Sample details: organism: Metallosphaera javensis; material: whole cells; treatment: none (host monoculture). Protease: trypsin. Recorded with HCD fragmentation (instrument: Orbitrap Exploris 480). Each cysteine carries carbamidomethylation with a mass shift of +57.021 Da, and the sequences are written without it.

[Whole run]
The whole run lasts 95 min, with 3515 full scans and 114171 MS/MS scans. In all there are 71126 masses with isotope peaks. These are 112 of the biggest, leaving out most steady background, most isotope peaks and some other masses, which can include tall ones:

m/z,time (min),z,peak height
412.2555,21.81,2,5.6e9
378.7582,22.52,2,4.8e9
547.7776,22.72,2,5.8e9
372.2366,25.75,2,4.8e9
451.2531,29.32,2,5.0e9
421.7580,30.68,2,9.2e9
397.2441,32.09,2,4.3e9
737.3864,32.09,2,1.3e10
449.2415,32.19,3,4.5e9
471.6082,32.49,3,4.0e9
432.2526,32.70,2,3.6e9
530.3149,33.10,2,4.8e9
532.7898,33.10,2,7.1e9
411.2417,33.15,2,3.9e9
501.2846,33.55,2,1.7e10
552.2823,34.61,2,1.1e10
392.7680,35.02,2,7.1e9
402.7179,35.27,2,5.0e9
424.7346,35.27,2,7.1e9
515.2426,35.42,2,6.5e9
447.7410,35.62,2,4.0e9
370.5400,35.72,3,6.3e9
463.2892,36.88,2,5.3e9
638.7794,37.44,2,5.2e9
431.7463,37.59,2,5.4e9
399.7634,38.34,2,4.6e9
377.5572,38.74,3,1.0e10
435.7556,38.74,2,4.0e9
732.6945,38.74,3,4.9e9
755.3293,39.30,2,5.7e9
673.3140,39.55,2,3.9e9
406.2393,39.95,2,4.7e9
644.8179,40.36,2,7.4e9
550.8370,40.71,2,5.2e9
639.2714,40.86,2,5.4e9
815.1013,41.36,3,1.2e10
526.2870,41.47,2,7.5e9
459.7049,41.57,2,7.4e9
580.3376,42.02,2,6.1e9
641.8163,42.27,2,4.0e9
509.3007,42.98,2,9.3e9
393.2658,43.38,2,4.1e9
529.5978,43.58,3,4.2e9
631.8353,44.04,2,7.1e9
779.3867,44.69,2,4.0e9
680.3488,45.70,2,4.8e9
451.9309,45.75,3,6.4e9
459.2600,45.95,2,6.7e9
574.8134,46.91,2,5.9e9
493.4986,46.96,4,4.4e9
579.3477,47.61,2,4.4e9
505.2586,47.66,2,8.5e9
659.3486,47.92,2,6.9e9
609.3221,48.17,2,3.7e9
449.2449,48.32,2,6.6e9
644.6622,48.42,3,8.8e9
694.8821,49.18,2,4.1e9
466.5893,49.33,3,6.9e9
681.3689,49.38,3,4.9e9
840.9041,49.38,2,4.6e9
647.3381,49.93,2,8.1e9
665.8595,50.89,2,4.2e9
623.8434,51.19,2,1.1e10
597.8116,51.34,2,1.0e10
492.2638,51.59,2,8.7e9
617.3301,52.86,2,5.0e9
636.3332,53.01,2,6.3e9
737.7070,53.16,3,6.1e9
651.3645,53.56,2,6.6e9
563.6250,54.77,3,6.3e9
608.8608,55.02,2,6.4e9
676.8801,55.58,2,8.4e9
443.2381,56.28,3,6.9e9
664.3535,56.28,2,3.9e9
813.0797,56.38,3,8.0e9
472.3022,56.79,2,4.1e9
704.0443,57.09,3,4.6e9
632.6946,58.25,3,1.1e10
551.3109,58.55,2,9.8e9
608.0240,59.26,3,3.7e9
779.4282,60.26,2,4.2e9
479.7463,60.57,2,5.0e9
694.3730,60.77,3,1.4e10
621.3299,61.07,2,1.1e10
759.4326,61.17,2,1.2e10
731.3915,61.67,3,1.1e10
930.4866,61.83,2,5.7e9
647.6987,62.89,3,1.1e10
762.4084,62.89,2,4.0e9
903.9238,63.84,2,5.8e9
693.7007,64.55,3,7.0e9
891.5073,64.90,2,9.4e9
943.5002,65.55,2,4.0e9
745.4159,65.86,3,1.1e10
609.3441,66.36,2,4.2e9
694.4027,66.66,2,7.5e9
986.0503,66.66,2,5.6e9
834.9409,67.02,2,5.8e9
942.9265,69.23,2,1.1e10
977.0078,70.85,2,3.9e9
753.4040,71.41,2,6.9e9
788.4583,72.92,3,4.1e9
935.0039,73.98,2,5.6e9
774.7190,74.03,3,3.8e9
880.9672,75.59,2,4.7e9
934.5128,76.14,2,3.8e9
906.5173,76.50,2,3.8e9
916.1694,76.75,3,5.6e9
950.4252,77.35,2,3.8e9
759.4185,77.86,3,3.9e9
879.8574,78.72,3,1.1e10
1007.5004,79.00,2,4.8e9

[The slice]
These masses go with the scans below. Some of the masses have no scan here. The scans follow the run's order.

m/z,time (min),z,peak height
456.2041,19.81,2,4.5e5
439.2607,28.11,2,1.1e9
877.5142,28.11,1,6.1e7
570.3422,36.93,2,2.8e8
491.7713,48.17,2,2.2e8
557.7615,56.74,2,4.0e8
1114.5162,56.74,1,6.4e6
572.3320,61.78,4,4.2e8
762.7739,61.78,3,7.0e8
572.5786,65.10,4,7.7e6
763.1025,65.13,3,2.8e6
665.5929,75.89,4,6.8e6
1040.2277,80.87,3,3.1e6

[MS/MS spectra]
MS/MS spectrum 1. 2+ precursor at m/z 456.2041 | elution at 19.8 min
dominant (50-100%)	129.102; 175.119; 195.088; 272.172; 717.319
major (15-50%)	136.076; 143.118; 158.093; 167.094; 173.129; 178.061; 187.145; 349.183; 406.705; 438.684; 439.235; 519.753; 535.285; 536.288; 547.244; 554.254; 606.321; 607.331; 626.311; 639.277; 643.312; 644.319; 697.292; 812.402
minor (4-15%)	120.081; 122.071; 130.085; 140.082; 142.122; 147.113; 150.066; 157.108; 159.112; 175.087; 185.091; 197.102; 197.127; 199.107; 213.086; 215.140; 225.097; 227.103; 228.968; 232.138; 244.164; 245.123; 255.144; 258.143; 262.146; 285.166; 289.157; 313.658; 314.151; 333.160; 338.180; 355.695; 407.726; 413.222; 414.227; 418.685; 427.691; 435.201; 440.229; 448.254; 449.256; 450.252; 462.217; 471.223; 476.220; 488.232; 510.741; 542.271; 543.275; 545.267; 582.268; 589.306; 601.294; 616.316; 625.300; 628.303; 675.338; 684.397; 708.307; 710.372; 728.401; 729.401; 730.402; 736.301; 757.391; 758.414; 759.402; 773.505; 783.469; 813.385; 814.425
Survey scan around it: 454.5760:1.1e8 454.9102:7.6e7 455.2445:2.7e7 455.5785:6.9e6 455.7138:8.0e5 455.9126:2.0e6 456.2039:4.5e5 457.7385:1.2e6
Interpreted peaks: 175.119 (y_1); 717.319 (y_5); 195.088 (b_2); 167.094 (a_2); 136.076 (Imm-Y); 554.254 (y_4); 439.235 (y_3); 158.093 (y_1-NH3); 338.180 (y_2); 418.685 (y_6-H2O++); 427.691 (y_6++); 157.108 (y_1-H2O)
Proposed sequence: GHYDTYR - firm, 99%

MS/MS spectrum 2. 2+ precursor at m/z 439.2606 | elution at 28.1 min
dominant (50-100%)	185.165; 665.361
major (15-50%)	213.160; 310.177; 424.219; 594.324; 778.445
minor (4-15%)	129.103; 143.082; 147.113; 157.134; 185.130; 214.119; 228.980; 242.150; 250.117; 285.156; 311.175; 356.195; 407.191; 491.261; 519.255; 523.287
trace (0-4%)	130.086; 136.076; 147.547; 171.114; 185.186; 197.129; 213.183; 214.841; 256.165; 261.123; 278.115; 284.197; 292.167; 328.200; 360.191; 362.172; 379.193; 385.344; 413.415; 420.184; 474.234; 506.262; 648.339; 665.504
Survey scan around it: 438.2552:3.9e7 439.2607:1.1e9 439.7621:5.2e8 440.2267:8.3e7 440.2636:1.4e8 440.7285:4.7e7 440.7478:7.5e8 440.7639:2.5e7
Interpreted peaks: 185.165 (a_2); 665.361 (y_6); 424.219 (y_3); 213.160 (b_2); 310.177 (y_2); 594.324 (y_5); 778.445 (y_7); 523.287 (y_4); 407.191 (y_3-NH3); 214.119 (internal VN); 356.195 (internal AAVN); 250.117 (internal NY-CO); 242.150 (internal AAV); 285.156 (internal AVN); 185.130 (internal LA); 129.103 (y_1-H2O); 147.113 (y_1); 143.082 (internal AA); 157.134 (internal LA-CO); 284.197 (b_3); 278.115 (internal NY); 256.165 (internal LAA); 648.339 (y_6-NH3); 292.167 (y_2-H2O); 506.262 (y_4-NH3); 171.114 (internal AV); 130.086 (y_1-NH3); 136.076 (Imm-Y)
Proposed sequence: VLAAVNYK - firm, 99%

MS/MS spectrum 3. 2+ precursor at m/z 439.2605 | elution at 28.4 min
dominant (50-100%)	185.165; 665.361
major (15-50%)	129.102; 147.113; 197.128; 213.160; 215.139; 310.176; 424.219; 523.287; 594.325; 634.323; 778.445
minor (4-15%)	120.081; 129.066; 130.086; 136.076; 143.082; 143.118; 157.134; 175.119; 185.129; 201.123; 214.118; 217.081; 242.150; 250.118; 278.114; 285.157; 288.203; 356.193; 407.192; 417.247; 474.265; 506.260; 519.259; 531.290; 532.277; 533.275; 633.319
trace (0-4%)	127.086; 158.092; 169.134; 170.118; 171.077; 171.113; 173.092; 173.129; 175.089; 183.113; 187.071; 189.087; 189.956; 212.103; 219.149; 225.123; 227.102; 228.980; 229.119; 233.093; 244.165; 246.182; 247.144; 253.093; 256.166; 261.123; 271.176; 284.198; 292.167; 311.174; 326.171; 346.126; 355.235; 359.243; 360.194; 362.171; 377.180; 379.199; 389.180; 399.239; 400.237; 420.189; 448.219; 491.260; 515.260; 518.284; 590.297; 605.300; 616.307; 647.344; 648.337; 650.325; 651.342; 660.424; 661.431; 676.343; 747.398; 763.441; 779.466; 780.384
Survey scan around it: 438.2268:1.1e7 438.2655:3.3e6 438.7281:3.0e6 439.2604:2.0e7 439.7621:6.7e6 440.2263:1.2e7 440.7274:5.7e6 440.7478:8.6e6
The same precursor as scan 2 and at about the same time. Shared peaks include scan 2's b_3, y_1, y_2, y_3, y_4, y_5, y_6 and y_7.
Interpreted peaks: 185.165 (a_2); 665.361 (y_6); 213.160 (b_2); 424.219 (y_3); 594.325 (y_5); 310.176 (y_2); 147.113 (y_1); 129.102 (y_1-H2O); 778.445 (y_7); 523.287 (y_4); 407.192 (y_3-NH3); 356.193 (internal AAVN); 157.134 (internal LA-CO); 214.118 (internal VN); 136.076 (Imm-Y); 130.086 (y_1-NH3); 242.150 (internal AAV); 285.157 (internal AVN); 250.118 (internal NY-CO); 185.129 (internal LA); 143.082 (internal AA); 278.114 (internal NY); 506.260 (y_4-NH3); 143.118 (internal AV-CO); 256.166 (internal LAA); 648.337 (y_6-NH3); 171.113 (internal AV); 284.198 (b_3); 292.167 (y_2-H2O); 448.219 (internal AVNY); 377.180 (internal VNY); 355.235 (b_4)
Proposed sequence: VLAAVNYK - firm, 99%

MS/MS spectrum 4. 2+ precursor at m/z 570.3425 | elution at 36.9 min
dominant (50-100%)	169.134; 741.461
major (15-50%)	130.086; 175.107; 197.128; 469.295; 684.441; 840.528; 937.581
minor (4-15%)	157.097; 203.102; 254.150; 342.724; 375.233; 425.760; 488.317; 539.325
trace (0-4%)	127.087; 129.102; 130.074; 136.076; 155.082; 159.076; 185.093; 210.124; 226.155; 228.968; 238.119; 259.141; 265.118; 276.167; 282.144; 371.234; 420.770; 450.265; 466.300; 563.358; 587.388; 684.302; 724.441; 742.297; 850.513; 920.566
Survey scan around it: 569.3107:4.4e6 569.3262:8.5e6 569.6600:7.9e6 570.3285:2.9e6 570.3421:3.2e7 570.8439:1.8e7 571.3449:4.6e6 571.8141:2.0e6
Interpreted peaks: 741.461 (y_7); 169.134 (internal PV-CO); 937.581 (y_9); 469.295 (y_9++); 840.528 (y_8); 197.128 (internal PV); 684.441 (y_6); 175.107 (a_2); 254.150 (internal PVG); 203.102 (b_2); 488.317 (y_4); 157.097 (internal VG); 342.724 (y_6++); 375.233 (y_3); 587.388 (y_5); 282.144 (b_3-H2O); 371.234 (y_7++); 129.102 (internal VG-CO); 155.082 (internal GP); 724.441 (y_7-NH3); 276.167 (y_2); 185.093 (b_2-H2O); 127.087 (internal GP-CO); 563.358 (internal PVGPVI); 420.770 (y_8++); 259.141 (y_2-NH3)
Proposed sequence: TTPVGPVIVTR - firm, 99%

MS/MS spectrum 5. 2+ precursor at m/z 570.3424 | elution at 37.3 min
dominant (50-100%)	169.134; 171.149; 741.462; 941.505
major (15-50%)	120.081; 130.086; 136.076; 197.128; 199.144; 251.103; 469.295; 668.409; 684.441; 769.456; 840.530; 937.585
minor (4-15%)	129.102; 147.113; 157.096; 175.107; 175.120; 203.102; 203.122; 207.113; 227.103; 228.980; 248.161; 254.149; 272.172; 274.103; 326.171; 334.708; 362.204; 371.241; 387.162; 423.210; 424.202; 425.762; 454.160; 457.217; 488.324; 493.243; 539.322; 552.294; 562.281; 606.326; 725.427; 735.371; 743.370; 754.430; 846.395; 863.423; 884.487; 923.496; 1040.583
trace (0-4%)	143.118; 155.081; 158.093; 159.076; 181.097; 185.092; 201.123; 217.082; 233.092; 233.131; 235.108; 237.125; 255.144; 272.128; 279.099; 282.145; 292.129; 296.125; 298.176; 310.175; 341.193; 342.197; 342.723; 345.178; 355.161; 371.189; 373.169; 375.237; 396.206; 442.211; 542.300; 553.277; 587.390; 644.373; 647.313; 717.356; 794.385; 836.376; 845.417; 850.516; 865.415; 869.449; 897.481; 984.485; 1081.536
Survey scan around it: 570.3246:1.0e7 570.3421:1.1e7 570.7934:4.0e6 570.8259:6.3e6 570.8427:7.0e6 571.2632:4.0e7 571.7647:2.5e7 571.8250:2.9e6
Same precursor as scan 4 and at about the same time. The peaks in common include that scan's y_5, y_6, y_6++, y_7, y_7++, y_8, y_9 and y_9++.
Interpreted peaks: 741.462 (y_7); 937.585 (y_9); 469.295 (y_9++); 840.530 (y_8); 684.441 (y_6); 175.107 (a_2); 254.149 (internal PVG); 203.102 (b_2); 175.120 (y_1); 371.241 (y_7++); 488.324 (y_4); 375.237 (y_3); 342.723 (y_6++); 158.093 (y_1-NH3); 587.390 (y_5); 298.176 (internal TPV); 185.092 (b_2-H2O); 282.145 (b_3-H2O)
Proposed sequence: TTPVGPVIVTR - firm, 99%
Apparently also in the isolation window: DYQELMNTK (2+, m/z 571.26): 147.113 (y_1); 248.161 (y_2); 279.099 (b_2); 362.204 (y_3); 493.243 (y_4); 606.326 (y_5); 735.371 (y_6)

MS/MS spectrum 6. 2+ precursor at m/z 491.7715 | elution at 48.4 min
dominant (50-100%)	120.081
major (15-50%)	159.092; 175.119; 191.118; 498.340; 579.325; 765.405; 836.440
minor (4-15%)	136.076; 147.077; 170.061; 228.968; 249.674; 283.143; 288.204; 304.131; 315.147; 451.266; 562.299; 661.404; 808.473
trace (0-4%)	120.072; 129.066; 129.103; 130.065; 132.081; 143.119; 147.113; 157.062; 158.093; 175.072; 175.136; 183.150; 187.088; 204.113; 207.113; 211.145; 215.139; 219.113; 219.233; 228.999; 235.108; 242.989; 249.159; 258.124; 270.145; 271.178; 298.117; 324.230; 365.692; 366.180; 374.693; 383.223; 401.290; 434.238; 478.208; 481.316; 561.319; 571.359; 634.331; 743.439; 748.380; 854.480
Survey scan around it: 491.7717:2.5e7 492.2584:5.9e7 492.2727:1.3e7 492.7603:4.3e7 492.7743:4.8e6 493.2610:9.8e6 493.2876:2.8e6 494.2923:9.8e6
Interpreted peaks: 120.081 (Imm-F); 498.340 (y_4); 175.119 (y_1); 661.404 (y_5); 136.076 (Imm-Y); 808.473 (y_6); 304.131 (b_3-H2O); 147.077 (a_2); 288.204 (y_2); 249.674 (y_4++); 175.072 (b_2); 183.150 (internal PI-CO); 158.093 (y_1-NH3); 271.178 (y_2-NH3); 481.316 (y_4-NH3); 211.145 (internal PI); 235.108 (internal SF); 207.113 (internal SF-CO); 401.290 (y_3); 324.230 (internal PIL); 157.062 (b_2-H2O)
Proposed sequence: SSFYPILR - firm, 99%

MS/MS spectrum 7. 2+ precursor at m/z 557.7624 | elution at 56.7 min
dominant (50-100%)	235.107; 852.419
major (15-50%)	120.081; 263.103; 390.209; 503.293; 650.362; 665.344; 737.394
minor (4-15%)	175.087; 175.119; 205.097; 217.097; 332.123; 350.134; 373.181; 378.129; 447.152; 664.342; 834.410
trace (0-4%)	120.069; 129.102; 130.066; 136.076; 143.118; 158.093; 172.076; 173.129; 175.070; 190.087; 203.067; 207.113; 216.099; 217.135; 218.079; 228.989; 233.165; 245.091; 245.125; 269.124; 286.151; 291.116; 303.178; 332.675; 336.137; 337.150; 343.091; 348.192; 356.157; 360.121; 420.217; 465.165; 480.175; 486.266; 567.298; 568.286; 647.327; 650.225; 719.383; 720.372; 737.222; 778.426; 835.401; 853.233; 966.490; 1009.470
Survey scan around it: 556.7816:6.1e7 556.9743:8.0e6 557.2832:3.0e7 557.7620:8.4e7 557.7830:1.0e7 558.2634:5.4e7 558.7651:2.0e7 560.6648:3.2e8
Interpreted peaks: 235.107 (a_2); 852.419 (y_7); 737.394 (y_6); 120.081 (Imm-F); 503.293 (y_4); 650.362 (y_5); 390.209 (y_3); 263.103 (b_2); 175.119 (y_1); 834.410 (y_7-H2O); 378.129 (b_3); 447.152 (b_4-H2O); 350.134 (a_3); 373.181 (y_3-NH3); 303.178 (y_2); 216.099 (internal SQ); 203.067 (internal DS); 286.151 (y_2-NH3); 835.401 (y_7-NH3); 465.165 (b_4); 360.121 (b_3-H2O); 245.091 (b_2-H2O); 486.266 (y_4-NH3); 719.383 (y_6-H2O); 720.372 (y_6-NH3); 348.192 (internal SFL); 158.093 (y_1-NH3); 175.070 (internal DS-CO)
Proposed sequence: DFDSFLSQR - firm, 99%

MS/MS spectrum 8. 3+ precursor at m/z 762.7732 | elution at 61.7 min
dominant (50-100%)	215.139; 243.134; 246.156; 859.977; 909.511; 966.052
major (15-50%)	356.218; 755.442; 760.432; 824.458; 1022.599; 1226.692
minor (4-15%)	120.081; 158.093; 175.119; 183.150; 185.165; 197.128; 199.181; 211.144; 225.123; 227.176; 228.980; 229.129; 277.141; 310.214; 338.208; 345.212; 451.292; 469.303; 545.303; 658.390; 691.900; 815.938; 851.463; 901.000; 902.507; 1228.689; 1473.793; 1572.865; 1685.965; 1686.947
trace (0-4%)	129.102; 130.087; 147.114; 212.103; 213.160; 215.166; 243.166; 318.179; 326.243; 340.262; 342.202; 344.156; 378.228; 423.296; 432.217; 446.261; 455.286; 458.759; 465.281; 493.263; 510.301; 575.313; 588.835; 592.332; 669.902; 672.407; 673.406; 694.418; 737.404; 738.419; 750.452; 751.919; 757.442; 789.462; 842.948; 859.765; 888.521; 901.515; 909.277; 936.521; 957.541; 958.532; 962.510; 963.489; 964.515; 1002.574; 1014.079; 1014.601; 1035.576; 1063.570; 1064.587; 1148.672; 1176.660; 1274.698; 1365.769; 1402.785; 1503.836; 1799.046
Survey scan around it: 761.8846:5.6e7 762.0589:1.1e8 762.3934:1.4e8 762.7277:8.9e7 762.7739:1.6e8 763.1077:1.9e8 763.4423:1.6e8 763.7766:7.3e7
Interpreted peaks: 246.156 (y_2); 243.134 (b_2); 859.977 (y_15++); 215.139 (a_2); 909.511 (y_16++); 966.052 (y_17++); 356.218 (b_3); 755.442 (y_7); 1226.692 (y_11); 1022.599 (y_18++); 760.432 (y_13++); 824.458 (y_14++); 199.181 (internal LI-CO); 227.176 (internal LI); 175.119 (y_1); 225.123 (b_2-H2O); 338.208 (b_3-H2O); 691.900 (y_12++); 902.507 (y_8); 185.165 (internal LV-CO); 851.463 (y_15-NH3++); 901.000 (y_16-NH3++); 158.093 (y_1-NH3); 120.081 (Imm-F); 469.303 (b_4); 183.150 (internal PI-CO); 545.303 (y_5); 211.144 (internal PI); 229.129 (y_2-NH3); 658.390 (y_6); 451.292 (b_4-H2O); 815.938 (y_14-NH3++); 957.541 (y_17-NH3++); 213.160 (internal LV); 493.263 (internal AQHR); 738.419 (y_7-NH3); 751.919 (y_13-NH3++); 212.103 (internal PN); 344.156 (y_3-NH3); 432.217 (y_4); 378.228 (y_7++); 1365.769 (y_12-NH3); 757.442 (b_13-H2O++); 340.262 (internal LIL); 326.243 (internal ILV); 1014.079 (y_18-NH3++)
Proposed sequence: ELILVAQHRPNLFPILADAR - firm, 99%

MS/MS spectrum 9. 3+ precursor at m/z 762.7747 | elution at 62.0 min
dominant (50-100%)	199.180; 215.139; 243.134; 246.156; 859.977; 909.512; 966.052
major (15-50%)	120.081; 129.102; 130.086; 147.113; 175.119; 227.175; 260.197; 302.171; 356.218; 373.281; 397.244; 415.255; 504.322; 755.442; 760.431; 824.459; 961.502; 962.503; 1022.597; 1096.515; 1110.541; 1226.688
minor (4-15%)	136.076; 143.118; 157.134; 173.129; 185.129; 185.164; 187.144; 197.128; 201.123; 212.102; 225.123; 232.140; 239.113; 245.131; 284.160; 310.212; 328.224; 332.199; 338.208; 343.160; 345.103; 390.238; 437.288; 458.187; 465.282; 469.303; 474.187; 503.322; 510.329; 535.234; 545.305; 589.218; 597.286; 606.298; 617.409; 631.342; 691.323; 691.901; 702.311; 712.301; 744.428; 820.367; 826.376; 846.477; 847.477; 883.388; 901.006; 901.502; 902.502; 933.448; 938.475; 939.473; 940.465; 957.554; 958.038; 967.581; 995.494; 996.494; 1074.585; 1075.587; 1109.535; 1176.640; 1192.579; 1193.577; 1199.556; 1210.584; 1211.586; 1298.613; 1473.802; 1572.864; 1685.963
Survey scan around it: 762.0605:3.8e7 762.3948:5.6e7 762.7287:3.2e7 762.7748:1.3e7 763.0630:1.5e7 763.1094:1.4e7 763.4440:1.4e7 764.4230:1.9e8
Same precursor as scan 8 and at about the same time. Recurring here: scan 8's y_11, y_12++, y_13++, y_14++, y_15++, y_16++, y_17++ and y_18++.
Interpreted peaks: 246.156 (y_2); 859.977 (y_15++); 909.512 (y_16++); 966.052 (y_17++); 243.134 (b_2); 215.139 (a_2); 199.180 (internal LI-CO); 227.175 (internal LI); 356.218 (b_3); 1022.597 (y_18++); 755.442 (y_7); 120.081 (Imm-F); 824.459 (y_14++); 760.431 (y_13++); 175.119 (y_1); 1226.688 (y_11); 338.208 (b_3-H2O); 225.123 (b_2-H2O); 469.303 (b_4); 691.901 (y_12++); 157.134 (internal LA-CO); 902.502 (y_8); 901.502 (y_16-NH3++ M+1); 185.129 (internal LA); 212.102 (internal PN); 328.224 (a_3); 545.305 (y_5); 901.006 (y_16-NH3++)
Proposed sequence: ELILVAQHRPNLFPILADAR - firm, 99%

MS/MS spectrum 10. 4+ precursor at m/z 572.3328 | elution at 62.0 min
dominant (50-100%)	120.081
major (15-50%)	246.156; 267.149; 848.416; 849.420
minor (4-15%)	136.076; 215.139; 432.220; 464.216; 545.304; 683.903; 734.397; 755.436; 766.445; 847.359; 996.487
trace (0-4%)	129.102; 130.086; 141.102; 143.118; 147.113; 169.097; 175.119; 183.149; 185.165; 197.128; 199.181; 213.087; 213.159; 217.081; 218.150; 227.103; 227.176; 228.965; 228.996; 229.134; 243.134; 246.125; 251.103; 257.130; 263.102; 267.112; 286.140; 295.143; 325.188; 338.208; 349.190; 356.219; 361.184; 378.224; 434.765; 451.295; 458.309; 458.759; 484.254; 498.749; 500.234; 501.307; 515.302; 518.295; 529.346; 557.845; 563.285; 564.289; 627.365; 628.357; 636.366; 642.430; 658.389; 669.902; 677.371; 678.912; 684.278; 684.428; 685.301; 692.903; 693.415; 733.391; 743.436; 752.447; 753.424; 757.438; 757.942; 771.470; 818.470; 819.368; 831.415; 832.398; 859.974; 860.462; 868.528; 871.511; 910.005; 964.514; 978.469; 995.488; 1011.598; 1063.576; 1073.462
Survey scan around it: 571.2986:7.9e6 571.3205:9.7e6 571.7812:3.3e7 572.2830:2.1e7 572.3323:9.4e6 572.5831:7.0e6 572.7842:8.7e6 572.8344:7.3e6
The same neutral mass as scan 9, at another charge and at about the same time. The peaks in common include scan 9's b_2, b_3, y_1, y_2, y_5, y_7 and y_15++.
Interpreted peaks: 120.081 (Imm-F); 246.156 (y_2); 545.304 (y_5); 766.445 (b_13++); 432.220 (y_4); 755.436 (y_7); 683.903 (b_12-H2O++); 215.139 (a_2); 692.903 (b_12++); 757.942 (b_13-H2O++ M+1); 757.438 (b_13-H2O++); 243.134 (b_2); 175.119 (y_1); 361.184 (y_3); 627.365 (b_11-H2O++); 658.389 (y_6); 356.219 (b_3); 378.224 (y_7++); 227.176 (internal LI); 199.181 (internal LI-CO); 338.208 (b_3-H2O); 859.974 (y_15++); 871.511 (b_15++); 636.366 (b_11++); 185.165 (internal LV-CO); 325.188 (internal PNL); 451.295 (b_4-H2O); 213.159 (internal LV)
Proposed sequence: ELILVAQHRPNLFPILADAR - firm, 99%

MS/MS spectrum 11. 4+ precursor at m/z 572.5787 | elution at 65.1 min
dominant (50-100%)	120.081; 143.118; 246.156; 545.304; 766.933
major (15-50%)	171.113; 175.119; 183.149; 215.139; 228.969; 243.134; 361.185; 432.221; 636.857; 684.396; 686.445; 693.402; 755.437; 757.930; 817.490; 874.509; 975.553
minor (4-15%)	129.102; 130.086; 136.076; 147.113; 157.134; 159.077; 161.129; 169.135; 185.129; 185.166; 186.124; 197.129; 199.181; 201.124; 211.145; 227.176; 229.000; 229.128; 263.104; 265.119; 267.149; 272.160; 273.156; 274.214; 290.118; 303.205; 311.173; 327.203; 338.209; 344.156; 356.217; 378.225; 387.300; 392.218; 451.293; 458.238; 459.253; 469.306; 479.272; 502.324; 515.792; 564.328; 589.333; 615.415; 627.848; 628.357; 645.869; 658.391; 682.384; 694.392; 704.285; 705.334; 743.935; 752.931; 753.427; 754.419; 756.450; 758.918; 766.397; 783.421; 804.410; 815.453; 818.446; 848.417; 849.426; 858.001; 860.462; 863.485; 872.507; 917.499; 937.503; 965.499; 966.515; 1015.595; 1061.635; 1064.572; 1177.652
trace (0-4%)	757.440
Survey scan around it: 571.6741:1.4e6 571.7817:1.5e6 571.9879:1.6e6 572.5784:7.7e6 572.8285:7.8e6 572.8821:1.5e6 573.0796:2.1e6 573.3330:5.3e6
Compared with scan 9, the neutral mass is about 0.98 Da heavier. Shared peaks include that scan's b_2, b_3, b_4, y_1, y_2, y_5 and y_7. Moved by the same mass, divided by the ion's charge: that scan's y_15++ to 860.462.
Interpreted peaks: 120.081 (Imm-F); 246.156 (y_2); 545.304 (y_5); 143.118 (internal VA-CO); 766.933 (b_13++); 432.221 (y_4); 215.139 (a_2); 684.396 (b_12-H2O++); 757.930 (b_13-H2O++); 243.134 (b_2); 171.113 (internal VA); 693.402 (b_12++); 183.149 (internal PI-CO); 361.185 (y_3); 636.857 (b_11++); 175.119 (y_1); 755.437 (y_7); 356.217 (b_3); 658.391 (y_6); 627.848 (b_11-H2O++); 199.181 (internal LI-CO); 1015.595 (y_9); 211.145 (internal PI); 338.209 (b_3-H2O); 227.176 (internal LI); 157.134 (internal LA-CO); 451.293 (b_4-H2O); 378.225 (y_7++); 469.306 (b_4); 229.128 (y_2-NH3); 815.453 (b_14++); 273.156 (y_5++); 344.156 (y_3-NH3); 863.485 (b_15-NH3++); 185.129 (internal LA); 860.462 (y_15++); 682.384 (y_18+++)
Proposed sequence: ELILVAQHRPN[Deamidated]LFPILADAR - tentative, 55%; alternatively ELILVAQ[Deamidated]HRPNLFPILADAR - tentative, 40%

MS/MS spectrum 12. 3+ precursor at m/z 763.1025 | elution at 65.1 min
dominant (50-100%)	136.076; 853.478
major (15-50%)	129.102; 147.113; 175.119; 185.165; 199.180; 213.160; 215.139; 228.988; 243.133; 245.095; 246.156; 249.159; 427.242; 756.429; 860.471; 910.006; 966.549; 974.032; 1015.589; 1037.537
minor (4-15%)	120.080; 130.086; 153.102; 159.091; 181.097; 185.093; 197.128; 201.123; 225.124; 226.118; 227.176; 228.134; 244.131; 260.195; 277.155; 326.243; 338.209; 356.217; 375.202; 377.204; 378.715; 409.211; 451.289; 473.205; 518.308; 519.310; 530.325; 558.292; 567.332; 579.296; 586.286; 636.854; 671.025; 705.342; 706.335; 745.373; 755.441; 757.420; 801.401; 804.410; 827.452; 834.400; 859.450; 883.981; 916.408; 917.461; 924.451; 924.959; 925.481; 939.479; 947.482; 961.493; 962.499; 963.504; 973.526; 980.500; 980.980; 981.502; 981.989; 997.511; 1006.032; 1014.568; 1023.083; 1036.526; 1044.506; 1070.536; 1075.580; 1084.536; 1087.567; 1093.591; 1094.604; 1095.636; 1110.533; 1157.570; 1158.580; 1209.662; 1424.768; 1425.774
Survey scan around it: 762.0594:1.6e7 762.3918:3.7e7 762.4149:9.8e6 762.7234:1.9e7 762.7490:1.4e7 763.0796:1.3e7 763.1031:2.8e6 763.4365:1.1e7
Relative to scan 9, this peptide measures about 0.98 Da heavier. The peaks in common include scan 9's b_2, b_3, y_1, y_2 and y_7. Shifted by that mass, divided by the ion's charge: scan 9's y_15++ to 860.471, y_16++ to 910.006, y_17++ to 966.549, y_18++ to 1023.083.
Interpreted peaks: 246.156 (y_2); 966.549 (y_17++); 860.471 (y_15++); 243.133 (b_2); 1015.589 (y_9); 910.006 (y_16++); 215.139 (a_2); 175.119 (y_1); 356.217 (b_3); 120.080 (Imm-F); 757.420 (p-NH3+++); 1023.083 (y_18++); 755.441 (y_7); 326.243 (internal ILV); 181.097 (y_3++); 225.124 (b_2-H2O); 636.854 (b_11++); 451.289 (b_4-H2O); 338.209 (b_3-H2O); 1014.568 (y_18-NH3++); 1209.662 (y_11-H2O)
Proposed sequence: ELILVAQHRPN[Deamidated]LFPILADAR - fair, 65%; alternatively ELILVAQ[Deamidated]HRPNLFPILADAR - speculative, 20%

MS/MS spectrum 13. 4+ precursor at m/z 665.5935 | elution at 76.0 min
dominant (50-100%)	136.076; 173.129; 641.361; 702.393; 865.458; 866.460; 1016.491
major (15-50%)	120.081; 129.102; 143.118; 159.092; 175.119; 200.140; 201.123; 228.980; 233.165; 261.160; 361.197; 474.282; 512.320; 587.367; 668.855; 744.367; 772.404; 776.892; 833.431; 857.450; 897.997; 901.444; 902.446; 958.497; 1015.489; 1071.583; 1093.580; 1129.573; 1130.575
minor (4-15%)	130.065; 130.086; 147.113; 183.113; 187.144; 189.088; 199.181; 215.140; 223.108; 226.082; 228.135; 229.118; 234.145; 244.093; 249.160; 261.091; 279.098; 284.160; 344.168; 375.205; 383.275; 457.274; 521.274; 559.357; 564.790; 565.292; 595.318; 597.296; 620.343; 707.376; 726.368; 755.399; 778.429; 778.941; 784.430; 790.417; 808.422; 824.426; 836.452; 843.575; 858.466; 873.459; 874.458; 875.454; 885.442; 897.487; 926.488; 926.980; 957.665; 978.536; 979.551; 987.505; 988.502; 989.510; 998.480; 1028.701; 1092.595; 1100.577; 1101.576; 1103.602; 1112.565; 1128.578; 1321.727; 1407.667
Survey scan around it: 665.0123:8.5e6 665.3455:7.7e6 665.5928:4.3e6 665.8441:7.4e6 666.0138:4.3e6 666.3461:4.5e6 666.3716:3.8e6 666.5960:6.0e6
Interpreted peaks: 136.076 (Imm-Y); 159.092 (Imm-W); 776.892 (y_12++); 175.119 (y_1); 120.081 (Imm-F); 668.855 (y_10++); 833.431 (y_13++); 726.368 (y_11++); 595.318 (y_9++); 521.274 (b_4); 620.343 (b_5); 375.205 (b_3-H2O); 223.108 (a_2); 790.417 (b_7-H2O); 707.376 (b_6); 808.422 (b_7); 824.426 (y_13-H2O++)
Proposed sequence: SYK[Methyl]QVSTWLTDFWSLLEETRR - fair, 70%

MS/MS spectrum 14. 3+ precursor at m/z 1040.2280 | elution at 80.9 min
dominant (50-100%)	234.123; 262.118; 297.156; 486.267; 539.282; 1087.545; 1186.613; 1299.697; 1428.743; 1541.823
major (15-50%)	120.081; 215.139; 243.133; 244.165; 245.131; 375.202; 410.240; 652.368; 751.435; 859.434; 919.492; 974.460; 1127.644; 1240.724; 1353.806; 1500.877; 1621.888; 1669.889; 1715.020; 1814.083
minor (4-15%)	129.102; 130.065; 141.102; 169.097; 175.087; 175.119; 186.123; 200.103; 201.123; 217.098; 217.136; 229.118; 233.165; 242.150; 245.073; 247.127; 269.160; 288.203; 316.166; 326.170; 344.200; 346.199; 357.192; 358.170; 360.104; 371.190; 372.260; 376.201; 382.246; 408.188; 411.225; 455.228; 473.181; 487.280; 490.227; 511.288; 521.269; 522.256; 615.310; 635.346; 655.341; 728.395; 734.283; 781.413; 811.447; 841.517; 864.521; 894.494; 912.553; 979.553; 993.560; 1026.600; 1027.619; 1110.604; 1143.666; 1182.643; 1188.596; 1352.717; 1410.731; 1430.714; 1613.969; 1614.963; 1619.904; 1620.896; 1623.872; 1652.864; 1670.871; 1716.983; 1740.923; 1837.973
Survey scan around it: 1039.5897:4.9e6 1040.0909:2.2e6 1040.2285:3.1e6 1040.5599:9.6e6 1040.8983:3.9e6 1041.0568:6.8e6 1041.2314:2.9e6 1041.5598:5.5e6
Interpreted peaks: 234.123 (a_2); 262.118 (b_2); 375.202 (b_3); 120.081 (Imm-F); 1127.644 (y_10); 1500.877 (y_13); 1240.724 (y_11); 244.165 (y_2); 1715.020 (y_15); 1353.806 (y_12); 1814.083 (y_16); 372.260 (y_3); 1026.600 (y_9); 1614.963 (y_14 M+1); 1613.969 (y_14); 129.102 (y_1-H2O); 490.227 (b_4); 358.170 (b_3-NH3); 1110.604 (y_10-NH3); 841.517 (y_7); 912.553 (y_8); 357.192 (b_3-H2O)
Proposed sequence: NFLDENVSDATVVTLFLLTNANELLKPK - firm, 99%

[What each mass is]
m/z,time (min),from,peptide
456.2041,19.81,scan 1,GHYDTYR
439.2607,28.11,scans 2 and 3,VLAAVNYK
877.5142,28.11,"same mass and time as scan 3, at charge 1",VLAAVNYK
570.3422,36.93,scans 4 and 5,TTPVGPVIVTR
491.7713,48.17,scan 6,SSFYPILR
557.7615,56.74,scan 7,DFDSFLSQR
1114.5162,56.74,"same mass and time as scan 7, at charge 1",DFDSFLSQR
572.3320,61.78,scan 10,ELILVAQHRPNLFPILADAR
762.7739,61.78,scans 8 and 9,ELILVAQHRPNLFPILADAR
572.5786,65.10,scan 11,ELILVAQHRPN[Deamidated]LFPILADAR (site uncertain)
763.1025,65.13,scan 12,ELILVAQHRPN[Deamidated]LFPILADAR (site uncertain)
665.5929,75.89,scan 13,SYK[Methyl]QVSTWLTDFWSLLEETRR (uncertain)
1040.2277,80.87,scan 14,NFLDENVSDATVVTLFLLTNANELLKPK